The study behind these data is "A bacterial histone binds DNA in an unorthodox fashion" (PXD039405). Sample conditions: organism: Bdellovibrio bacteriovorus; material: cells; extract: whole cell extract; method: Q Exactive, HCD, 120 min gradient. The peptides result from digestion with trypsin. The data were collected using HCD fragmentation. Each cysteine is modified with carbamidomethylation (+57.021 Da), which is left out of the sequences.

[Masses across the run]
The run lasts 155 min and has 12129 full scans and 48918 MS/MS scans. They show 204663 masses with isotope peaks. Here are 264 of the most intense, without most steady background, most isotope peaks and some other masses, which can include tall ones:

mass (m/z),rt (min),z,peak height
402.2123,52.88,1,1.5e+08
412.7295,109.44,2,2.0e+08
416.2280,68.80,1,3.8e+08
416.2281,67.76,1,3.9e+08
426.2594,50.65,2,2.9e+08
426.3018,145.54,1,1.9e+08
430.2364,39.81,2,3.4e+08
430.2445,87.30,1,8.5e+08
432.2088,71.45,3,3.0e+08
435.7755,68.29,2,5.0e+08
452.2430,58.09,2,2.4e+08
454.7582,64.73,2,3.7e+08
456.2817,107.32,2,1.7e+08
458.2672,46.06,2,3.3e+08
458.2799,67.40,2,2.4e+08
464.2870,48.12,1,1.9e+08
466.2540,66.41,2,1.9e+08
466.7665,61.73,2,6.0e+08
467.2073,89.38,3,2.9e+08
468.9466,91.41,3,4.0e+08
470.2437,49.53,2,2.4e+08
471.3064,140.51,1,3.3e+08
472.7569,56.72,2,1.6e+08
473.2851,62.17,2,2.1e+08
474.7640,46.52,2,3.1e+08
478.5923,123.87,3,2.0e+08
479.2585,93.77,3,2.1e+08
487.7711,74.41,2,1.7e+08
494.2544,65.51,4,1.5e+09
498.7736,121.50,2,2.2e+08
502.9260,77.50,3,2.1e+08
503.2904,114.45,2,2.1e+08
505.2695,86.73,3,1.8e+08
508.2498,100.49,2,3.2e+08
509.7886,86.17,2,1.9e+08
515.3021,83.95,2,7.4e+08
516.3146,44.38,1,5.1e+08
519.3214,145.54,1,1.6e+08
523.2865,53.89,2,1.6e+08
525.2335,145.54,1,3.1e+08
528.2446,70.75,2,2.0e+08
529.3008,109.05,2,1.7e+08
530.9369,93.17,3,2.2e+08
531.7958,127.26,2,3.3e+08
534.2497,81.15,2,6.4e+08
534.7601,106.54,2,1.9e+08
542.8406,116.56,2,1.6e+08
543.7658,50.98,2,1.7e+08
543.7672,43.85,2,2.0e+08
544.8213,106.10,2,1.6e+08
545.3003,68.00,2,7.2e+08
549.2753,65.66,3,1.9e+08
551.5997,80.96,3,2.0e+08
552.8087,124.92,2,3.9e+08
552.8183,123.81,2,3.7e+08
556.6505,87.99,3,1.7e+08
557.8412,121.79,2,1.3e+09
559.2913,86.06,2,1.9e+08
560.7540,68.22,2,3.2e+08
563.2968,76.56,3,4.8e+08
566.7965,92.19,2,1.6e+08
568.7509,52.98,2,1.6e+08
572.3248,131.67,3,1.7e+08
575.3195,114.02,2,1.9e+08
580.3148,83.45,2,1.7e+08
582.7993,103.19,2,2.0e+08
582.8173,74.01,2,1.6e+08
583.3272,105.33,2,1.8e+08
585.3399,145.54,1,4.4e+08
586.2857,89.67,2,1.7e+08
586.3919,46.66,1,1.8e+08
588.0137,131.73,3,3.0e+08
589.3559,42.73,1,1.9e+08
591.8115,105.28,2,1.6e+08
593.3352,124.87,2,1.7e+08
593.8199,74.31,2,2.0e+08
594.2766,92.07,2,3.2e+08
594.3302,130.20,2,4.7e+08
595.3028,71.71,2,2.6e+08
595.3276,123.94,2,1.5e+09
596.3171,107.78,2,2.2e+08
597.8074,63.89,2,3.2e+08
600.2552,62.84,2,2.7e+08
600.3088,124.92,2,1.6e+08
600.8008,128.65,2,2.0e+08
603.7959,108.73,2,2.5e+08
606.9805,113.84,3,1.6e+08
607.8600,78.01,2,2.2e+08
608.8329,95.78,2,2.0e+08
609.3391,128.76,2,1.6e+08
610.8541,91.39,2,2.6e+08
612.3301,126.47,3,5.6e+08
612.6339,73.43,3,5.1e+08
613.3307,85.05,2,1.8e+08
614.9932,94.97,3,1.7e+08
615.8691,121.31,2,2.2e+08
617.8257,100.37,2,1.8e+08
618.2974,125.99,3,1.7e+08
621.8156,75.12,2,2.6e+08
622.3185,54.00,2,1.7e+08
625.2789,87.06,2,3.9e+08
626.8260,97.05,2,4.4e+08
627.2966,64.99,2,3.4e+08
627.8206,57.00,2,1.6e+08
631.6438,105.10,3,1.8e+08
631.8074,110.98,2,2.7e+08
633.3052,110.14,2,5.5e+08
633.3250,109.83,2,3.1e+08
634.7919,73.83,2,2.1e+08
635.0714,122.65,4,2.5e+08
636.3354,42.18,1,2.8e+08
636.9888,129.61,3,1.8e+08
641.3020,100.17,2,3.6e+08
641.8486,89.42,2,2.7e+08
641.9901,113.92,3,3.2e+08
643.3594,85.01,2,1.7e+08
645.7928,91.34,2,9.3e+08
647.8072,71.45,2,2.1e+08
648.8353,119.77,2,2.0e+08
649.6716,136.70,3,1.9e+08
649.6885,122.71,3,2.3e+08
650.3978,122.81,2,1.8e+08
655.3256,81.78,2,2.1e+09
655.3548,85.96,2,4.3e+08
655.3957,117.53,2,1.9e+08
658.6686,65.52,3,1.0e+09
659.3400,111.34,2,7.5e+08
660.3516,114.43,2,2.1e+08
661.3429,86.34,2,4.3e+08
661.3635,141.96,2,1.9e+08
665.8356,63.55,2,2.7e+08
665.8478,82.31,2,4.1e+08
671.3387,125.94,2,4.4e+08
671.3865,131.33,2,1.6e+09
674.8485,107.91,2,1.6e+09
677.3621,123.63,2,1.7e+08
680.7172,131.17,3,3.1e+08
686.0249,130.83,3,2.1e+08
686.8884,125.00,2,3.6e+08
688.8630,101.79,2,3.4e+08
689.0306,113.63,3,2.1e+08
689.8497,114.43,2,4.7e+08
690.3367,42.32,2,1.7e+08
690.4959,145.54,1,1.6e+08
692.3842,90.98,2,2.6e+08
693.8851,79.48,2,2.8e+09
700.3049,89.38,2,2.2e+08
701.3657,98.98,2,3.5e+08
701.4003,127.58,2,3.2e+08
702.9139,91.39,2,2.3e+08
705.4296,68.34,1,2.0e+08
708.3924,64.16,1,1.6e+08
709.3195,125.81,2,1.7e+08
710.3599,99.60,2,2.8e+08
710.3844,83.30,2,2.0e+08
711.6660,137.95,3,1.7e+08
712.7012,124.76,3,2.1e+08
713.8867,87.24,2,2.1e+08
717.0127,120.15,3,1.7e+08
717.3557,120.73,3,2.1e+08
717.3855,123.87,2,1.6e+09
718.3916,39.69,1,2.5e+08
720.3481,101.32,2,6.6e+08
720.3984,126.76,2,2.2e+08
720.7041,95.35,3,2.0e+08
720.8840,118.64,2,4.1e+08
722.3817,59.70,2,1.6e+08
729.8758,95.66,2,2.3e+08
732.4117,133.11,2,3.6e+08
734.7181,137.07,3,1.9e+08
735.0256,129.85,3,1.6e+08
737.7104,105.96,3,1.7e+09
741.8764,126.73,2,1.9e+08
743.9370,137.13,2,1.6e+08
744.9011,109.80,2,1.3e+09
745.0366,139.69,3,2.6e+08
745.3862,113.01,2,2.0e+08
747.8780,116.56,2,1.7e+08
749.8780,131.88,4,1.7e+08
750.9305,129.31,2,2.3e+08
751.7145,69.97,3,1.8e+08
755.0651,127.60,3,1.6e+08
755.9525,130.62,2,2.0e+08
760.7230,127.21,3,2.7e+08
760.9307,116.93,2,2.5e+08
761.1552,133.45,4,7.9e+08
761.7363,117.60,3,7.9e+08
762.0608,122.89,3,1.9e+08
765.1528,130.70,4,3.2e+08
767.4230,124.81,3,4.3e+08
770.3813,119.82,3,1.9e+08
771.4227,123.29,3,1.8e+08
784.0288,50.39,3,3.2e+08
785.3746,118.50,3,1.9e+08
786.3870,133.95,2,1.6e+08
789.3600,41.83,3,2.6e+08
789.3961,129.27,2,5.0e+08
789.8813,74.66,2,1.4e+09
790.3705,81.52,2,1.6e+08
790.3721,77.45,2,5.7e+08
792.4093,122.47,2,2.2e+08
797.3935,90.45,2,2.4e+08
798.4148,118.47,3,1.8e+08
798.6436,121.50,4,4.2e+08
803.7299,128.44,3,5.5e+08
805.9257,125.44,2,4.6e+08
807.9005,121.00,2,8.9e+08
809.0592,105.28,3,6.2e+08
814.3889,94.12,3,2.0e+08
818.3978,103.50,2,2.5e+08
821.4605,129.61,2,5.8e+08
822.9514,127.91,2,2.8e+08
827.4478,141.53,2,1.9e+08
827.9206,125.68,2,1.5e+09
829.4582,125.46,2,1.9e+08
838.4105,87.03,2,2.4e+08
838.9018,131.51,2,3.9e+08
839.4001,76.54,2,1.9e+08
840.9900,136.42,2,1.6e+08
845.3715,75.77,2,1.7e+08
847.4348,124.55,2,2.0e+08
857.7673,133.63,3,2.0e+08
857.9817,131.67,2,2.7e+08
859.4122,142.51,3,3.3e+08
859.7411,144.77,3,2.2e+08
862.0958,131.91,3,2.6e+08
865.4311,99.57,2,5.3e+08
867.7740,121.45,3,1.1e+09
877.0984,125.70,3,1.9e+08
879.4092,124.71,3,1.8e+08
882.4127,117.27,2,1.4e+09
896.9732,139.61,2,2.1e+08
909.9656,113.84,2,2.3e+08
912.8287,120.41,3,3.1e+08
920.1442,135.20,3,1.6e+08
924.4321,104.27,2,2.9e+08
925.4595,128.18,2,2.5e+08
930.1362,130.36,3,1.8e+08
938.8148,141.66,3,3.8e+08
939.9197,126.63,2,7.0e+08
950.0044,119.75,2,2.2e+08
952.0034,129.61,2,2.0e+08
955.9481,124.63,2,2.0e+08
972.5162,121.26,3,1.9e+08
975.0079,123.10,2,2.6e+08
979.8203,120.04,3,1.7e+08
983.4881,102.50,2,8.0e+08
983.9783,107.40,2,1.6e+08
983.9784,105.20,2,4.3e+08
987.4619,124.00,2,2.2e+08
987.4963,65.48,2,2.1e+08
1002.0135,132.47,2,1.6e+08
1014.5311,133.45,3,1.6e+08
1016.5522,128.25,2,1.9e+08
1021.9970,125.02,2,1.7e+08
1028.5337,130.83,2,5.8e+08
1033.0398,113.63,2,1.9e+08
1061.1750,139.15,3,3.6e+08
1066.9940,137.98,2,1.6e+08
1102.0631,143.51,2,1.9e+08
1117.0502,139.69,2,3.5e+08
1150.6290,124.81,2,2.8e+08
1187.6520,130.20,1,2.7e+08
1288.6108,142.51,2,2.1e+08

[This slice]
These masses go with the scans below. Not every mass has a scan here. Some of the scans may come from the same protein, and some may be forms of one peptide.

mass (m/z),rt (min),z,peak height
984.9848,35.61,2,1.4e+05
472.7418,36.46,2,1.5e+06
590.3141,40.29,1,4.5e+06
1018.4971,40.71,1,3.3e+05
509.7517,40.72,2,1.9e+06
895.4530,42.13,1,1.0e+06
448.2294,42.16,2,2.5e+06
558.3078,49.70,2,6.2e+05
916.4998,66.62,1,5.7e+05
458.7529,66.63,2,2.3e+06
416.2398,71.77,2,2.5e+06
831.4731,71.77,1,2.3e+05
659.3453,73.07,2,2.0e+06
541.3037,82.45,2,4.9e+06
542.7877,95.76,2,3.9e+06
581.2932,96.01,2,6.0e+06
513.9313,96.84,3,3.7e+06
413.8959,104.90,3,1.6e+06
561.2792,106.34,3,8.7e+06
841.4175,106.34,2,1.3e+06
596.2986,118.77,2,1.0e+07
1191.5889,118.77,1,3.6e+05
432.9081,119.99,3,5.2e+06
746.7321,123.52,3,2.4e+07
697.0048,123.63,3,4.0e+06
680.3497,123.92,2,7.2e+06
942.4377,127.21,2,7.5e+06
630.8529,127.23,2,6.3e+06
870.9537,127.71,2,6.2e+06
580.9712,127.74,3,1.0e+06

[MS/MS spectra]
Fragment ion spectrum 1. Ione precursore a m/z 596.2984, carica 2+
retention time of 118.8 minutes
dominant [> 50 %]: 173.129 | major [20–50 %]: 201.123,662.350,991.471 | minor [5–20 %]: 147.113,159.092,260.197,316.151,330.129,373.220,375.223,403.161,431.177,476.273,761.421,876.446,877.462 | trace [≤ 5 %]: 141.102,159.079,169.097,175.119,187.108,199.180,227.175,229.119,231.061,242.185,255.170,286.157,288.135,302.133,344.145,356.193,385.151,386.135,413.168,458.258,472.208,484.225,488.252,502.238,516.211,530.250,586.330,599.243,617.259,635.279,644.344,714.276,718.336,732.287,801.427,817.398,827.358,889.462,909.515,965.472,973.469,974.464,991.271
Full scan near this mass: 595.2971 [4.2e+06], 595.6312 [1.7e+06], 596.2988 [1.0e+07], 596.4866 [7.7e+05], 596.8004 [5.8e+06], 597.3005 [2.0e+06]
Explained peaks: 147.113 y1 +K; 260.197 y2 +I; 375.223 y3 +D; 476.273 y4 +T; 662.350 y5 +W; 761.421 y6 +V; 876.446 y7 +D; 991.471 y8 +D; 201.123 b2 +SL; 316.151 b3 +D; 431.177 b4 +D; 530.250 b5 +V; 242.185 y2-H2O; 458.258 y4-H2O; 644.344 y5-H2O; 973.469 y8-H2O; 413.168 b4-H2O; 173.129 a2; 229.119 int(LD); 231.061 int(DD); 286.157 int(VW); 288.135 int(WT); 330.129 int(DDV); 344.145 int(LDD); 385.151 int(WTD-H2O); 403.161 int(WTD); 516.211 int(DDVW); 159.092 imm(W)
Ranked matches:
1) SLDDVWTDIK: secure
From: D-alanyl-D-alanine carboxypeptidease, putative (Bd1951, Q6MLQ6)

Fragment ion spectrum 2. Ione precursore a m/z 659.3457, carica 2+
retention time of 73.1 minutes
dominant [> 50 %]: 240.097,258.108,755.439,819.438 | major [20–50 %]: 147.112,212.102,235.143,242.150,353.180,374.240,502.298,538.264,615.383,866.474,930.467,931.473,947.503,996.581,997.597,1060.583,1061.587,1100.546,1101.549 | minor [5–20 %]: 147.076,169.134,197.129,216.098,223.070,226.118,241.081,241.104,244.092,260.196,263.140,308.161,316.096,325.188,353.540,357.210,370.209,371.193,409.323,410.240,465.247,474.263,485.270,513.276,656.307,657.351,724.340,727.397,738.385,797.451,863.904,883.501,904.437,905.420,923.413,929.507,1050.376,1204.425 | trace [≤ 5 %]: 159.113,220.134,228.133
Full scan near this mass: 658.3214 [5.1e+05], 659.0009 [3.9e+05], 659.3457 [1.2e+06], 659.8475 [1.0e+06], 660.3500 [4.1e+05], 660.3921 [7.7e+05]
Explained peaks: 147.112 y1 +K; 260.196 y2 +L; 374.240 y3 +N; 502.298 y4 +Q; 615.383 y5 +L; 819.438 y7 +GM[+15.9949]; 947.503 y8 +Q; 1060.583 y9 +L; 258.108 b2 +EQ; 371.193 b3 +L; 357.210 y3-NH3; 485.270 y4-NH3; 755.439 y7-CH4SO; 883.501 y8-CH4SO; 930.467 y8-NH3; 996.581 y9-CH4SO; 240.097 b2-H2O; 241.081 b2-NH3; 353.180 b3-H2O; 538.264 b5-H2O; 228.133 int(NL); 242.150 int(QL); 370.209 int(QLQ); 1061.587 y9 13C
Ranked matches:
1) EQLQGM[+15.9949]LQNLK: secure
From: D-alanyl-D-alanine carboxypeptidease, putative (Bd1951, Q6MLQ6)

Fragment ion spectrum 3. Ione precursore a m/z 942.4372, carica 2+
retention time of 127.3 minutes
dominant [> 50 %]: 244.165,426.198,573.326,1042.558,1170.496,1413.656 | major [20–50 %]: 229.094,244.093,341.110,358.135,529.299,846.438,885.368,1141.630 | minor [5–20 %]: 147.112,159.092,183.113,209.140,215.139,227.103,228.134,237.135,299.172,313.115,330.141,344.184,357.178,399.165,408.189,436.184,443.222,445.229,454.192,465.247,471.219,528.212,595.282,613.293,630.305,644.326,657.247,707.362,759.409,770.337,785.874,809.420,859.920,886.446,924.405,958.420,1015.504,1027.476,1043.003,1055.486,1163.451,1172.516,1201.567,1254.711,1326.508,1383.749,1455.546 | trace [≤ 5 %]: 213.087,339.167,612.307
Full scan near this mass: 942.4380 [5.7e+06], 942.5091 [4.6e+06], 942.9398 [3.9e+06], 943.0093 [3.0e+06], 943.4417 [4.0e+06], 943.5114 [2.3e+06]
Explained peaks: 147.112 y1 +K; 244.165 y2 +P; 529.299 y5 +GLD; 644.326 y6 +D; 886.446 y8 +EL; 1015.504 y9 +E; 1201.567 y10 +W; 1413.656 y12 +PD; 229.094 b3 +GGN; 358.135 b4 +E; 471.219 b5 +L; 341.110 b4-NH3; 454.192 b5-NH3; 330.141 a4; 443.222 a5; 339.167 int(NEL-H2O); 357.178 int(NEL); 399.165 int(PDW); 528.212 int(PDWE); 657.247 int(PDWEE); 770.337 int(PDWEEL); 159.092 imm(W)
Ranked matches:
1) GGNELPDWEELDGLDPK: secure
From: Putative sun protein (sun, Q6MNX6)
Looks chimeric with: LNATTELVPVSWPEISK, 2+, precursor 942.51. Ions: 228.134 b2; 299.172 b3; 573.326 y5; 630.305 b6; 846.438 y7; 1042.558 y9; 1141.630 y10; 1254.711 y11; 1383.749 y12

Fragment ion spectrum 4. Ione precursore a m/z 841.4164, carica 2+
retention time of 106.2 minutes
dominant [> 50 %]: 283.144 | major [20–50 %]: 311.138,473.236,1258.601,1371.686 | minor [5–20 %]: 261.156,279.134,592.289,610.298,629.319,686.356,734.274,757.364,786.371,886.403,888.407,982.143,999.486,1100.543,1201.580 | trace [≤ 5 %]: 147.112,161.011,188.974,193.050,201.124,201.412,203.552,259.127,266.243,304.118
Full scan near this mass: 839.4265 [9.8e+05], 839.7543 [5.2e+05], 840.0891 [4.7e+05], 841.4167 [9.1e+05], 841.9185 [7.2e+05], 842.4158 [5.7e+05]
Explained peaks: 147.112 y1 +K; 261.156 y2 +N; 473.236 y4 +PD; 610.298 y5 +H; 757.364 y6 +F; 886.403 y7 +E; 999.486 y8 +L; 1100.543 y9 +T; 1201.580 y10 +T; 1258.601 y11 +G; 1371.686 y12 +L; 686.356 y12(2+); 311.138 b2 +FY; 592.289 y5-H2O; 283.144 a2
Ranked matches:
1) FYLGTTLEFHPDNK: secure
From: D-alanyl-D-alanine carboxypeptidease, putative (Bd1951, Q6MLQ6)

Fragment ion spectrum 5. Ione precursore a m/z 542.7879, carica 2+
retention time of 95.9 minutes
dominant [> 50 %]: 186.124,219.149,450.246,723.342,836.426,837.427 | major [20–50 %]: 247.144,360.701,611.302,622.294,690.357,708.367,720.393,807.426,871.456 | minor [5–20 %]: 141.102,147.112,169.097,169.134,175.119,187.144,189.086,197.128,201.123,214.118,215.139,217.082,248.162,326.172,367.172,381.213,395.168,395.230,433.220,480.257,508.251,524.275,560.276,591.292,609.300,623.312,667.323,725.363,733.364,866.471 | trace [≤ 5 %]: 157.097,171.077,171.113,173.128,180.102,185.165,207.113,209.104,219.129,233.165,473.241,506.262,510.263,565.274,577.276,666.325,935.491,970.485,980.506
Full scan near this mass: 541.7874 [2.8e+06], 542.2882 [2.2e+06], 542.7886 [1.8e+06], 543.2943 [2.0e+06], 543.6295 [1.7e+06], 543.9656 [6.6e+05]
Explained peaks: 147.112 y1 +K; 381.213 y3 +SF; 611.302 y5 +TE; 871.456 y7 +FI; 214.118 b2 +NV; 186.124 a2
Ranked matches:
1) NVFITESFK: probable
From: Putative sun protein (sun, Q6MNX6)
Looks chimeric with: GEAHITVISPVEFTK, 3+, precursor 543.30. Ions: 248.162 y2; 395.168 b4; 395.230 y3; 508.251 b5; 524.275 y4; 609.300 b6; 708.367 b7; 720.393 y6; 807.426 y7

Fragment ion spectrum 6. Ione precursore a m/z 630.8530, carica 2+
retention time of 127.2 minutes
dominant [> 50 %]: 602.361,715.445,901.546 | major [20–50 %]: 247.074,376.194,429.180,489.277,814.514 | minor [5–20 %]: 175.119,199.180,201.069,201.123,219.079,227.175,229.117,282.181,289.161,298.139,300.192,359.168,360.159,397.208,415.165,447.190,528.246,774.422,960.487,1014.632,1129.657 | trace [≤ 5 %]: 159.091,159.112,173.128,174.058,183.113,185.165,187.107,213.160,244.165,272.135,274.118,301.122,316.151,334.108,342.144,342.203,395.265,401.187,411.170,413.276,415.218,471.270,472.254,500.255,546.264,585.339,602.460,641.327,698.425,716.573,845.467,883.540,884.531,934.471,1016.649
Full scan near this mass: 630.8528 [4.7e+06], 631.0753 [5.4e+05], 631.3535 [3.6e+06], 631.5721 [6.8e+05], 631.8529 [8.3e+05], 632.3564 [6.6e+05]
Explained peaks: 175.119 y1 +R; 289.161 y2 +N; 376.194 y3 +S; 489.277 y4 +L; 602.361 y5 +I; 715.445 y6 +I; 814.514 y7 +V; 901.546 y8 +S; 1014.632 y9 +L; 1129.657 y10 +D; 247.074 b2 +MD; 360.159 b3 +L; 447.190 b4 +S; 546.264 b5 +V; 272.135 y2-NH3; 359.168 y3-NH3; 471.270 y4-H2O; 472.254 y4-NH3; 585.339 y5-NH3; 698.425 y6-NH3; 883.540 y8-H2O; 342.144 b3-H2O; 429.180 b4-H2O; 528.246 b5-H2O; 641.327 b6-H2O; 219.079 a2; 159.112 int(SV-CO); 173.128 int(LS-CO); 183.113 int(LS-H2O); 185.165 int(VI-CO); 187.107 int(SV); 199.180 int(II-CO); 201.123 int(LS); 213.160 int(VI); 227.175 int(II); 229.117 int(DL); 282.181 int(LSV-H2O); 298.139 int(DLS-H2O); 300.192 int(LSV); 316.151 int(DLS); 413.276 int(LSVI); 415.218 int(DLSV)
Ranked matches:
1) MDLSVIILSNR: secure
From: D-alanyl-D-alanine carboxypeptidease, putative (Bd1951, Q6MLQ6)

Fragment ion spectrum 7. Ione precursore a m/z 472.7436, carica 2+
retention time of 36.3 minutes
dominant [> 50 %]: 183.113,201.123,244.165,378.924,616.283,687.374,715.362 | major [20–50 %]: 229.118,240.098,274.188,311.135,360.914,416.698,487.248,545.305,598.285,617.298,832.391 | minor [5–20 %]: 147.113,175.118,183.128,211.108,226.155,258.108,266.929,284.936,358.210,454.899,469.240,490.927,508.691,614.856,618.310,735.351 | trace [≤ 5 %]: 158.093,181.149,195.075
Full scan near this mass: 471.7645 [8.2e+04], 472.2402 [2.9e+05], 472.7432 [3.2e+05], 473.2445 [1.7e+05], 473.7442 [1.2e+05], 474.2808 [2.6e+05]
Explained peaks: 147.113 y1 +K; 244.165 y2 +P; 358.210 y3 +N; 487.248 y4 +E; 715.362 y6 +VE; 229.118 b2 +EV; 226.155 y2-H2O; 469.240 y4-H2O; 598.285 y5-H2O; 211.108 b2-H2O; 201.123 a2
Ranked matches:
1) EVVEENPK selected as M+1: probable
2) EQAAAAEVR: outside chance
From: Cytochrome c domain-containing protein (Bd2528, Q6MK82)

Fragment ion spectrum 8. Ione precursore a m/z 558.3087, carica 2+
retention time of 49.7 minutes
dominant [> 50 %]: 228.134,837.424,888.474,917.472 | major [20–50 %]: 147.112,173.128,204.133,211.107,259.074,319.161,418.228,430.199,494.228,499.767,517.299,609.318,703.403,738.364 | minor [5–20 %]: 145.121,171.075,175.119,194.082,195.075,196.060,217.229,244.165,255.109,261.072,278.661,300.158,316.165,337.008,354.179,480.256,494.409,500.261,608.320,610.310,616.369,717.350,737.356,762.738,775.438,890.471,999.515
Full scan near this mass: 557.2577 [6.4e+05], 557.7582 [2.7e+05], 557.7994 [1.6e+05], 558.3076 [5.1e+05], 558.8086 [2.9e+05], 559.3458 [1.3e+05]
Explained peaks: 147.112 y1 +K; 204.133 y2 +G; 319.161 y3 +D; 418.228 y4 +V; 517.299 y5 +V; 616.369 y6 +V; 703.403 y7 +S; 888.474 y9 +NA; 228.134 b2 +VQ; 999.515 y10-NH3; 499.767 y10-H2O(2+); 500.261 y10-NH3(2+); 211.107 b2-NH3
Ranked matches:
1) VQNASVVVDGK: secure
From: D-aminoacyl-tRNA deacylase (dtd, Q6MMK8)

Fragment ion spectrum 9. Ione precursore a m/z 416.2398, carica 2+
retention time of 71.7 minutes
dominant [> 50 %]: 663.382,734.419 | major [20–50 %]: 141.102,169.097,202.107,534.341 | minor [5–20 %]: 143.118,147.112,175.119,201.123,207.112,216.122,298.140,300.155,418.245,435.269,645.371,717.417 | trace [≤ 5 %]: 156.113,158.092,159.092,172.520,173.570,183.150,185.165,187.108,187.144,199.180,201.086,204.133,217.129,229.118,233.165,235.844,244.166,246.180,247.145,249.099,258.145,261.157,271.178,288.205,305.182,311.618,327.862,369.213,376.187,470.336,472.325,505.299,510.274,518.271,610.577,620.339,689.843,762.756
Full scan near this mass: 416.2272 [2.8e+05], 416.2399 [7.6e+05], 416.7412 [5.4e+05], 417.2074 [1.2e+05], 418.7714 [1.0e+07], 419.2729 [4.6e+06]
Explained peaks: 175.119 y1 +R; 288.205 y2 +L; 435.269 y3 +F; 534.341 y4 +V; 663.382 y5 +E; 734.419 y6 +A; 169.097 b2 +PA; 298.140 b3 +E; 158.092 y1-NH3; 271.178 y2-NH3; 418.245 y3-NH3; 645.371 y5-H2O; 141.102 a2; 201.086 int(AE); 201.123 int(EV-CO); 229.118 int(EV); 247.145 int(VF); 300.155 int(AEV); 376.187 int(EVF)
Ranked matches:
1) PAEVFLR: secure
From: Putative sun protein (sun, Q6MNX6)

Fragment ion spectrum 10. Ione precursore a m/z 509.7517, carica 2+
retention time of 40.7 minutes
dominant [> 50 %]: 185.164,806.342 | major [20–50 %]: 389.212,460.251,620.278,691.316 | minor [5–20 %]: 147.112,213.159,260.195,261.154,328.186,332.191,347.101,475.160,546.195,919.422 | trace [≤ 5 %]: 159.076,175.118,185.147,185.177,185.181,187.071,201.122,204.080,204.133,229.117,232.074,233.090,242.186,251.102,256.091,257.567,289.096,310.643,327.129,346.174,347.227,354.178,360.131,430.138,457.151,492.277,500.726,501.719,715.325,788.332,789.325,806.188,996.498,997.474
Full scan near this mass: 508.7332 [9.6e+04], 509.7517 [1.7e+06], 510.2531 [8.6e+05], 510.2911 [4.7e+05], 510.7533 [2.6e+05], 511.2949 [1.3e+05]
Explained peaks: 147.112 y1 +K; 204.133 y2 +G; 261.154 y3 +G; 332.191 y4 +A; 389.212 y5 +G; 460.251 y6 +A; 620.278 y7 +C; 310.643 y7(2+); 691.316 y8 +A; 806.342 y9 +D; 919.422 y10 +I; 213.159 b2 +VI; 328.186 b3 +D; 788.332 y9-H2O; 185.164 a2; 159.076 int(DA-CO); 187.071 int(DA); 201.122 int(ID-CO); 204.080 int(AC-CO); 229.117 int(ID); 232.074 int(AC); 289.096 int(CAG); 347.101 int(DAC); 360.131 int(ACAG)
Ranked matches:
1) VIDACAGAGGK: secure
From: Putative sun protein (sun, Q6MNX6)

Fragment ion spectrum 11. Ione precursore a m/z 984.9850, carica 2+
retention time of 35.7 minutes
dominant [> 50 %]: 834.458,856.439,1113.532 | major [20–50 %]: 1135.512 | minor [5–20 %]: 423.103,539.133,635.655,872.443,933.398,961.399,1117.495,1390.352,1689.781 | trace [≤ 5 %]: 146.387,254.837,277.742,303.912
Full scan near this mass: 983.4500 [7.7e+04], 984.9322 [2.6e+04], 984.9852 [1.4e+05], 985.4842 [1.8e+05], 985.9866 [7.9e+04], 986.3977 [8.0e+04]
Explained peaks: -
Ranked matches: none found

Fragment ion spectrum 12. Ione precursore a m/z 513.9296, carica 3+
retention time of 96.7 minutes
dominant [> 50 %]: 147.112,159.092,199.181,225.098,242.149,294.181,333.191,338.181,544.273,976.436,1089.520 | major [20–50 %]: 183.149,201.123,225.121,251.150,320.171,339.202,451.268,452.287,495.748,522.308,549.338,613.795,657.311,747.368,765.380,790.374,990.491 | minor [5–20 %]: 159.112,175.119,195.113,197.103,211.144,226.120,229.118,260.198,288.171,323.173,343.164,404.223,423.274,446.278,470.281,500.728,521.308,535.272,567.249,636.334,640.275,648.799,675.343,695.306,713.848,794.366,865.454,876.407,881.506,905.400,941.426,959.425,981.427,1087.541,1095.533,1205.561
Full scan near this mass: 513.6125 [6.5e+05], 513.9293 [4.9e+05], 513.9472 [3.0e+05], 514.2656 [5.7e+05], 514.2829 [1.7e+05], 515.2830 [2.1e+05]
Explained peaks: 147.112 y1 +K; 333.191 y2 +W; 446.278 y3 +L; 675.343 y5 +ND; 338.181 y5(2+); 790.374 y6 +D; 905.400 y7 +D; 976.436 y8 +A; 1089.520 y9 +L; 613.795 y10(2+) +H; 657.311 y11(2+) +S; 713.848 y12(2+) +L; 451.268 b4; 865.454 b8; 544.273 y4-NH3; 959.425 y8-NH3; 648.799 y11-NH3(2+); 199.181 a2; 423.274 a4; 197.103 int(SH-CO); 201.123 int(LS); 225.098 int(SH); 229.118 int(DL); 251.150 int(HL); 343.164 int(NDL); 159.092 imm(W)
Ranked matches:
1) LLSHLADDNDLWK: secure
From: Putative sun protein (sun, Q6MNX6)

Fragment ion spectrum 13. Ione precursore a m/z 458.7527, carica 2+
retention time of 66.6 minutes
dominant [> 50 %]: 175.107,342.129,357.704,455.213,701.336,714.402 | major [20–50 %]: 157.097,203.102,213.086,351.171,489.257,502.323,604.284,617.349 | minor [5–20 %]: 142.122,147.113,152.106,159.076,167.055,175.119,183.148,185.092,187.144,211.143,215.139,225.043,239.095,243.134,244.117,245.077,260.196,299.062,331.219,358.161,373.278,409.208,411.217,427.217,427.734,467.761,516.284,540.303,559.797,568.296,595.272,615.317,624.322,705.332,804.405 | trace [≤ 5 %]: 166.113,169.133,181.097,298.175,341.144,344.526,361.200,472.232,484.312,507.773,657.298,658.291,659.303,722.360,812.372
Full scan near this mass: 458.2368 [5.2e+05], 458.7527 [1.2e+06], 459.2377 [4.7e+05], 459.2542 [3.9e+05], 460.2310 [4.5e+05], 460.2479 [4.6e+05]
Explained peaks: 147.113 y1 +K; 260.196 y2 +I; 373.278 y3 +L; 502.323 y4 +E; 617.349 y5 +D; 714.402 y6 +P; 357.704 y6(2+); 203.102 b2 +TT; 484.312 y4-H2O; 185.092 b2-H2O; 175.107 a2; 342.129 int(PDE); 358.161 int(DEL); 455.213 int(PDEL); 568.296 int(PDELI)
Ranked matches:
1) TTPDELIK: secure
From: Putative sun protein (sun, Q6MNX6)

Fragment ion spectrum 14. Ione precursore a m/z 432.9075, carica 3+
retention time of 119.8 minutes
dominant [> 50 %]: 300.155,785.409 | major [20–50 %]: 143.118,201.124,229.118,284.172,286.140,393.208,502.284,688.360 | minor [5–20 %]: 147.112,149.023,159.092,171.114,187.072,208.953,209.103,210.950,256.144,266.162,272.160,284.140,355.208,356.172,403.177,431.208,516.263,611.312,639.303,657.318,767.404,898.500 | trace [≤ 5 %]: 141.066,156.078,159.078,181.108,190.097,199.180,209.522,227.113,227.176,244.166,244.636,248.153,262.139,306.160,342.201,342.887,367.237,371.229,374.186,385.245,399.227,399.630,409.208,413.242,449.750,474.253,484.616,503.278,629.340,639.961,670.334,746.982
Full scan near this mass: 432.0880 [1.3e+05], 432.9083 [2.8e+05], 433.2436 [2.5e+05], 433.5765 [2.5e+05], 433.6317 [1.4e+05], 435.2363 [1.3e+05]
Explained peaks: 147.112 y1 +K; 284.172 y2 +H; 355.208 y3 +A; 502.284 y4 +F; 688.360 y5 +W; 785.409 y6 +P; 393.208 y6(2+); 898.500 y7 +L; 449.750 y7(2+); 171.114 b2 +VA; 286.140 b3 +D; 399.227 b4 +L; 266.162 y2-H2O; 143.118 a2; 371.229 a4; 159.078 int(AD-CO); 181.108 int(AH-CO); 187.072 int(AD); 199.180 int(LL-CO); 201.124 int(DL-CO); 209.103 int(AH); 227.176 int(LL); 229.118 int(DL); 256.144 int(PW-CO); 284.140 int(PW); 300.155 int(ADL); 342.201 int(DLL); 356.172 int(FAH); 413.242 int(ADLL); 431.208 int(PWF); 639.303 int(PWFAH); 159.092 imm(W)
Ranked matches:
1) VADLLPWFAHK: secure
From: D-alanyl-D-alanine carboxypeptidease, putative (Bd1951, Q6MLQ6)

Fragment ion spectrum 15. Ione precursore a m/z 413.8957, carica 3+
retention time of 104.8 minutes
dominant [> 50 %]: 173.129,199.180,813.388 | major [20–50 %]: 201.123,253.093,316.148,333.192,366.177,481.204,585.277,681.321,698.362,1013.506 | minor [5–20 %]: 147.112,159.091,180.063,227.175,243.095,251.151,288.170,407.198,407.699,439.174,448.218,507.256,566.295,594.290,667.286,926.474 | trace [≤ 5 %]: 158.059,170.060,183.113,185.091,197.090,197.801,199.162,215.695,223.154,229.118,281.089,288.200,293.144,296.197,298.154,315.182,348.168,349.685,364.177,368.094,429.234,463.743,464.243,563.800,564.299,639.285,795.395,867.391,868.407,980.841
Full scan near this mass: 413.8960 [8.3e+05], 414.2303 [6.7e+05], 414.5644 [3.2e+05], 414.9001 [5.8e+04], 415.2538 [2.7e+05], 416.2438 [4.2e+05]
Explained peaks: 147.112 y1 +K; 333.192 y2 +W; 448.218 y3 +D; 585.277 y4 +H; 293.144 y4(2+); 698.362 y5 +I; 349.685 y5(2+); 813.388 y6 +D; 407.198 y6(2+); 926.474 y7 +L; 463.743 y7(2+); 1013.506 y8 +S; 507.256 y8(2+); 563.800 y9(2+) +I; 227.175 b2 +II; 315.182 y2-H2O; 296.197 b3-H2O; 199.180 a2; 173.129 int(IS-CO); 183.113 int(IS-H2O); 201.123 int(IS); 223.154 int(IH-CO); 229.118 int(LD); 251.151 int(IH); 253.093 int(HD); 316.148 int(SLD); 366.177 int(DIH); 429.234 int(ISLD); 439.174 int(HDW); 481.204 int(DIHD); 159.091 imm(W); 564.299 y9(2+) 13C
Ranked matches:
1) IISLDIHDWK: secure
From: Putative sun protein (sun, Q6MNX6)

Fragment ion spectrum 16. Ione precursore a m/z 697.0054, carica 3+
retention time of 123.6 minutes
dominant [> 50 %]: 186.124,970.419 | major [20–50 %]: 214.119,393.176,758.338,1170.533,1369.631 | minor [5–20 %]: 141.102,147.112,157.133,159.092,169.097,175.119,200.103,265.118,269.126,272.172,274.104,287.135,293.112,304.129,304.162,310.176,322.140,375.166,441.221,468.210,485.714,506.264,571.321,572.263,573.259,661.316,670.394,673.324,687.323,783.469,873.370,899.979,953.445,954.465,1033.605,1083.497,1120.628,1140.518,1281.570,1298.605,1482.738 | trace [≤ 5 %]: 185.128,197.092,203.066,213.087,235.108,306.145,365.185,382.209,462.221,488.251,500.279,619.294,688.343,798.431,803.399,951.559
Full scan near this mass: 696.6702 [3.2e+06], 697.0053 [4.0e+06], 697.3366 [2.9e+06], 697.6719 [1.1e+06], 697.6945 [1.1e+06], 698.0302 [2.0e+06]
Explained peaks: 175.119 y1 +R; 304.162 y2 +E; 441.221 y3 +H; 572.263 y4 +M; 758.338 y5 +W; 873.370 y6 +D; 970.419 y7 +P; 485.714 y7(2+); 1083.497 y8 +I; 1170.533 y9 +S; 1298.605 y10 +Q; 1369.631 y11 +A; 1482.738 y12 +I; 214.119 b2 +NV; 287.135 y2-NH3; 1281.570 y10-NH3; 197.092 b2-NH3; 186.124 a2; 157.133 int(AI-CO); 185.128 int(AI); 200.103 int(AQ); 213.087 int(PD); 235.108 int(SF); 304.129 int(SSF-H2O); 306.145 int(SFA); 322.140 int(SSF); 393.176 int(SSFA); 159.092 imm(W)
Ranked matches:
1) NVSSFAIAQSIPDWMHER selected as M+1: secure
From: Putative sun protein (sun, Q6MNX6)

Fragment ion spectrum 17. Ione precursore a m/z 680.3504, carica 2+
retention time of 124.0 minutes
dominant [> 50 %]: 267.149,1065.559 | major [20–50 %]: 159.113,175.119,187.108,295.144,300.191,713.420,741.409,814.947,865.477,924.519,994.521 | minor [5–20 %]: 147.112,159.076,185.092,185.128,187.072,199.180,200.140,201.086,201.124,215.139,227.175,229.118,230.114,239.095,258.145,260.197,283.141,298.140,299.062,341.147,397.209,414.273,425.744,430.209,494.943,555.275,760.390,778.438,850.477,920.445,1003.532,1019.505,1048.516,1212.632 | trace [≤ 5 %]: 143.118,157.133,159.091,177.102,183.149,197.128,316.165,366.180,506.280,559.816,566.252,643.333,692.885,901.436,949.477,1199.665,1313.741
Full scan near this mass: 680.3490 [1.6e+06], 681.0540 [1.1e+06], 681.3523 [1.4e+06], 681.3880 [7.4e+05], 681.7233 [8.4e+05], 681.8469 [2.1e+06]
Explained peaks: 175.119 y1 +R; 778.438 y6; 865.477 y7 +S; 994.521 y8 +E; 1065.559 y9 +A; 1212.632 y10 +F; 295.144 b2 +FF; 366.180 b3 +A; 267.149 a2
Ranked matches:
1) FFAESVYEIVR: secure
From: Putative sun protein (sun, Q6MNX6)

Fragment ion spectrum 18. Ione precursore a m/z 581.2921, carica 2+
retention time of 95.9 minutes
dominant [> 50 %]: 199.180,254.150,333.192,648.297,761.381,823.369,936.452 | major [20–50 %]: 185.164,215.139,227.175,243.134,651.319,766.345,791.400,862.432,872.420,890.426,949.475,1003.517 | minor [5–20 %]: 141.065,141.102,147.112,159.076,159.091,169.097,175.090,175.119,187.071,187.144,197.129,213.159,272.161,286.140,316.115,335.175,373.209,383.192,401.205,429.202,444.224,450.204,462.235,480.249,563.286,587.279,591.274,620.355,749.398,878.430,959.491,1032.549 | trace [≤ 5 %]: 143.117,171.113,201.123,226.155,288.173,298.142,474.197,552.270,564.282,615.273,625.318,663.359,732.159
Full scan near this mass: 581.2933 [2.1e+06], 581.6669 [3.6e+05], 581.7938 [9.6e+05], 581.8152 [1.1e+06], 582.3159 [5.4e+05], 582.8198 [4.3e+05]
Explained peaks: 147.112 y1 +K; 333.192 y2 +W; 462.235 y3 +E; 591.274 y4 +E; 648.297 y5 +G; 761.381 y6 +L; 890.426 y7 +E; 1003.517 y8 +L; 159.076 b2 +GT; 272.161 b3 +L; 401.205 b4 +E; 444.224 y3-H2O; 872.420 y7-H2O; 141.065 b2-H2O; 254.150 b3-H2O; 383.192 b4-H2O; 373.209 a4; 316.115 int(GEE); 429.202 int(ELGE); 159.091 imm(W)
Ranked matches:
1) GTLELGEEWK: secure
From: Putative sun protein (sun, Q6MNX6)

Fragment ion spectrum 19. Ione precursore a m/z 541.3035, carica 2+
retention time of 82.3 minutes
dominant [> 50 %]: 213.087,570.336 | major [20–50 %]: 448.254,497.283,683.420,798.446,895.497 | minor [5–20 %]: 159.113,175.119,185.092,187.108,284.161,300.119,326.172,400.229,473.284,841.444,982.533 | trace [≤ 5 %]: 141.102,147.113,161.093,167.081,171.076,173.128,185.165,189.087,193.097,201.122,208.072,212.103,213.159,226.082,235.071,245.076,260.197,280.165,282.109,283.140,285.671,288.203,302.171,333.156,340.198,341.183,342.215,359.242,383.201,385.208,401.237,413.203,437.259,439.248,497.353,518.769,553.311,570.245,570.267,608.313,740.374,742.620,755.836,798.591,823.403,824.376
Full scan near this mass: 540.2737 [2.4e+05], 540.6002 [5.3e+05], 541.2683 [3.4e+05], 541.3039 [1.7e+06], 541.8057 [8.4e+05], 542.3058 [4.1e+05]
Explained peaks: 175.119 y1 +R; 288.203 y2 +L; 359.242 y3 +A; 473.284 y4 +N; 570.336 y5 +P; 285.671 y5(2+); 683.420 y6 +L; 342.215 y6(2+); 798.446 y7 +D; 895.497 y8 +P; 448.254 y8(2+); 982.533 y9 +S; 187.108 b2 +VS; 284.161 b3 +P; 553.311 y5-NH3; 439.248 y8-H2O(2+); 159.113 a2; 167.081 int(SP-H2O); 185.092 int(SP); 212.103 int(PN); 213.087 int(PD); 282.109 int(SPD-H2O); 283.140 int(PNA); 300.119 int(SPD); 326.172 int(PDL); 413.203 int(SPDL)
Ranked matches:
1) VSPDLPNALR: secure
From: Putative sun protein (sun, Q6MNX6)
Looks chimeric with: TSLVFGQM[+15.9949]NEPPGAR, 3+, precursor 540.60. Ions: 189.087 b2; 302.171 b3; 400.229 y4; 401.237 b4; 497.283 y5; 740.374 y7

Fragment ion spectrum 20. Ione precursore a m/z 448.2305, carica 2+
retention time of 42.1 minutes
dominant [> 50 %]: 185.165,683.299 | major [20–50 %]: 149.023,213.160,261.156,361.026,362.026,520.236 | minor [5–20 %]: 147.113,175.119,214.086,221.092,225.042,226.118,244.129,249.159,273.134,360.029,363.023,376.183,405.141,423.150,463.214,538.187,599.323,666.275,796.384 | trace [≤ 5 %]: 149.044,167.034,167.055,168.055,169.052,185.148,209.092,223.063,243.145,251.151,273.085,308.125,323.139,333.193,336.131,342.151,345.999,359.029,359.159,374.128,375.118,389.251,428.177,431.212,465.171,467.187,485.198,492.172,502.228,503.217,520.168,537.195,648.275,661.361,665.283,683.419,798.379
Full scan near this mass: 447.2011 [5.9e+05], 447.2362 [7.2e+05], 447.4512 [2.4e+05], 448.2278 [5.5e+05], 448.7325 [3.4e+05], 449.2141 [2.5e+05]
Explained peaks: 147.113 y1 +K; 261.156 y2 +N; 376.183 y3 +D; 463.214 y4 +S; 520.236 y5 +G; 683.299 y6 +Y; 342.151 y6(2+); 796.384 y7 +L; 213.160 b2 +VL; 243.145 y2-H2O; 244.129 y2-NH3; 359.159 y3-NH3; 502.228 y5-H2O; 665.283 y6-H2O; 666.275 y6-NH3; 185.165 a2; 221.092 int(YG); 308.125 int(YGS); 374.128 int(GSDN); 423.150 int(YGSD)
Ranked matches:
1) VLYGSDNK: secure
From: D-alanyl-D-alanine carboxypeptidease, putative (Bd1951, Q6MLQ6)

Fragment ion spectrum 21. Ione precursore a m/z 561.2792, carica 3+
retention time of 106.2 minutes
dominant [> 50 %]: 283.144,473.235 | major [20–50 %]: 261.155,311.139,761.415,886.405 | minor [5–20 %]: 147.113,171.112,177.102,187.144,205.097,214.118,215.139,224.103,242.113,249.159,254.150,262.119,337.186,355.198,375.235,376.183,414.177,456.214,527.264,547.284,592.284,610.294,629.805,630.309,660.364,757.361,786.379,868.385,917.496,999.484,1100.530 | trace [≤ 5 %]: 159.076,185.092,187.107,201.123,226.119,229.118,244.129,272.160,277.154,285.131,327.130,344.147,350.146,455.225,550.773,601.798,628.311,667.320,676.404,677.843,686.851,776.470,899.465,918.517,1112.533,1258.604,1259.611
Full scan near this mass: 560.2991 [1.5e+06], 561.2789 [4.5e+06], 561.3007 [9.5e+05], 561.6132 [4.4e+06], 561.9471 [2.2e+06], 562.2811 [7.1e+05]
Same neutral mass as scan 4, in a different charge state and at about the same time. The peaks in common include scan 4's y2, y4, y5, y6, y7, y8, y9 and y11.
Explained peaks: 147.113 y1 +K; 261.155 y2 +N; 376.183 y3 +D; 473.235 y4 +P; 610.294 y5 +H; 757.361 y6 +F; 886.405 y7 +E; 999.484 y8 +L; 1100.530 y9 +T; 550.773 y9(2+); 1258.604 y11 +GT; 629.805 y11(2+); 311.139 b2 +FY; 244.129 y2-NH3; 455.225 y4-H2O; 592.284 y5-H2O; 868.385 y7-H2O; 283.144 a2; 159.076 int(GT); 171.112 int(LG); 187.144 int(TL-CO); 215.139 int(TL); 249.159 int(YL-CO); 254.150 int(LGT-H2O); 272.160 int(LGT); 277.154 int(YL); 327.130 int(PDN); 350.146 int(HPD); 414.177 int(EFH); 527.264 int(LEFH); 630.309 y11(2+) 13C; 1259.611 y11 13C
Ranked matches:
1) FYLGTTLEFHPDNK: secure
From: D-alanyl-D-alanine carboxypeptidease, putative (Bd1951, Q6MLQ6)

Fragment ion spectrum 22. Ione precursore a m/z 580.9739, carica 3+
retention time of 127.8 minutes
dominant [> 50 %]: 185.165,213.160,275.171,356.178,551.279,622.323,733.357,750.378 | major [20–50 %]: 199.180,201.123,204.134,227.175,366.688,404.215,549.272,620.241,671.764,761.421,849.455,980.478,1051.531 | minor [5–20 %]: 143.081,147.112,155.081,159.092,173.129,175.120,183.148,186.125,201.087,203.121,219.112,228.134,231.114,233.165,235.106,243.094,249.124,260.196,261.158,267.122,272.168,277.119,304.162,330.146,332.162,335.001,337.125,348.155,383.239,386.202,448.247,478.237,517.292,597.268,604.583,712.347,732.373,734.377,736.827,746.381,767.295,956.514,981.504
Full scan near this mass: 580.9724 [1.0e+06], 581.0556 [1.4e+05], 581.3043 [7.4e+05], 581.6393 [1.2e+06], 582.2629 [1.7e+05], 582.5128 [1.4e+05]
Explained peaks: 147.112 y1 +K; 204.134 y2 +G; 275.171 y3 +A; 404.215 y4 +E; 551.279 y5 +F; 622.323 y6 +A; 750.378 y7 +Q; 849.455 y8 +V; 980.478 y9 +M; 1051.531 y10 +A; 213.160 b2 +VI; 761.421 b7; 186.125 y2-H2O; 386.202 y4-H2O; 732.373 y7-H2O; 733.357 y7-NH3; 366.688 y7-H2O(2+); 185.165 a2; 201.087 int(EA); 203.121 int(MV-CO); 219.112 int(AF); 228.134 int(VQ); 231.114 int(MV); 233.165 int(IF-CO); 249.124 int(FT); 261.158 int(IF); 277.119 int(FE); 330.146 int(AFE-H2O); 348.155 int(AFE)
Ranked matches:
1) VIFTTQAMVQAFEAGK: secure
From: D-alanyl-D-alanine carboxypeptidease, putative (Bd1951, Q6MLQ6)

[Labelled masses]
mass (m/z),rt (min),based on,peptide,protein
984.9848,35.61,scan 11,unknown,-
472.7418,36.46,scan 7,EVVEENPK selected as M+1,Cytochrome c domain-containing protein (Q6MK82)
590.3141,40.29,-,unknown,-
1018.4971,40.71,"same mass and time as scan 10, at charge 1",VIDACAGAGGK,sun
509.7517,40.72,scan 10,VIDACAGAGGK,sun
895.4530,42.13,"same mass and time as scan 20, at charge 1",VLYGSDNK,"D-alanyl-D-alanine carboxypeptidease, putative (Q6MLQ6)"
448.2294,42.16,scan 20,VLYGSDNK,"D-alanyl-D-alanine carboxypeptidease, putative (Q6MLQ6)"
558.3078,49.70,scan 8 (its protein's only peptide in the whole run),VQNASVVVDGK,dtd (rests on one peptide)
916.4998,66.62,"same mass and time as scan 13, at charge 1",TTPDELIK,sun
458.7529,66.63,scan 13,TTPDELIK,sun
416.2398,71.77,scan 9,PAEVFLR,sun
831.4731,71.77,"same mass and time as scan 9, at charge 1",PAEVFLR,sun
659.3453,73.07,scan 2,EQLQGM[+15.9949]LQNLK,"D-alanyl-D-alanine carboxypeptidease, putative (Q6MLQ6)"
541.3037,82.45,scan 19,VSPDLPNALR,sun
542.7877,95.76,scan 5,NVFITESFK,sun
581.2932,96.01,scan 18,GTLELGEEWK,sun
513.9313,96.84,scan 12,LLSHLADDNDLWK,sun
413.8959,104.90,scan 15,IISLDIHDWK,sun
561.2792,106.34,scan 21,FYLGTTLEFHPDNK,"D-alanyl-D-alanine carboxypeptidease, putative (Q6MLQ6)"
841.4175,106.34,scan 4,FYLGTTLEFHPDNK,"D-alanyl-D-alanine carboxypeptidease, putative (Q6MLQ6)"
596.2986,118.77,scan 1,SLDDVWTDIK,"D-alanyl-D-alanine carboxypeptidease, putative (Q6MLQ6)"
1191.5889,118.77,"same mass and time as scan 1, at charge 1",SLDDVWTDIK,"D-alanyl-D-alanine carboxypeptidease, putative (Q6MLQ6)"
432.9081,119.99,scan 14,VADLLPWFAHK,"D-alanyl-D-alanine carboxypeptidease, putative (Q6MLQ6)"
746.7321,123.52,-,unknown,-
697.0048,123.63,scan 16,NVSSFAIAQSIPDWMHER selected as M+1,sun
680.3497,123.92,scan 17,FFAESVYEIVR,sun
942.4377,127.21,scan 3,GGNELPDWEELDGLDPK,sun
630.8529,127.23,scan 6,MDLSVIILSNR,"D-alanyl-D-alanine carboxypeptidease, putative (Q6MLQ6)"
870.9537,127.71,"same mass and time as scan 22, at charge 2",VIFTTQAMVQAFEAGK,"D-alanyl-D-alanine carboxypeptidease, putative (Q6MLQ6)"
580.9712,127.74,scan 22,VIFTTQAMVQAFEAGK,"D-alanyl-D-alanine carboxypeptidease, putative (Q6MLQ6)"

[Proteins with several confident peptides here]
- Scans 1, 2, 4, 6, 14, 20, 21 and 22: 7 peptides of D-alanyl-D-alanine carboxypeptidease, putative (Bd1951, Q6MLQ6). These scans cover residues 56-71, 78-88, 123-133, 161-170, 173-186 and 313-331 of its 353 residues.
- Scans 3, 5, 9, 10, 12, 13, 15, 16, 17, 18 and 19: 11 peptides of Putative sun protein (sun, Q6MNX6). These scans cover residues 46-56, 60-72, 81-97, 105-132, 141-147, 153-160, 172-181, 187-195, 221-231 and 245-254 of its 395 residues.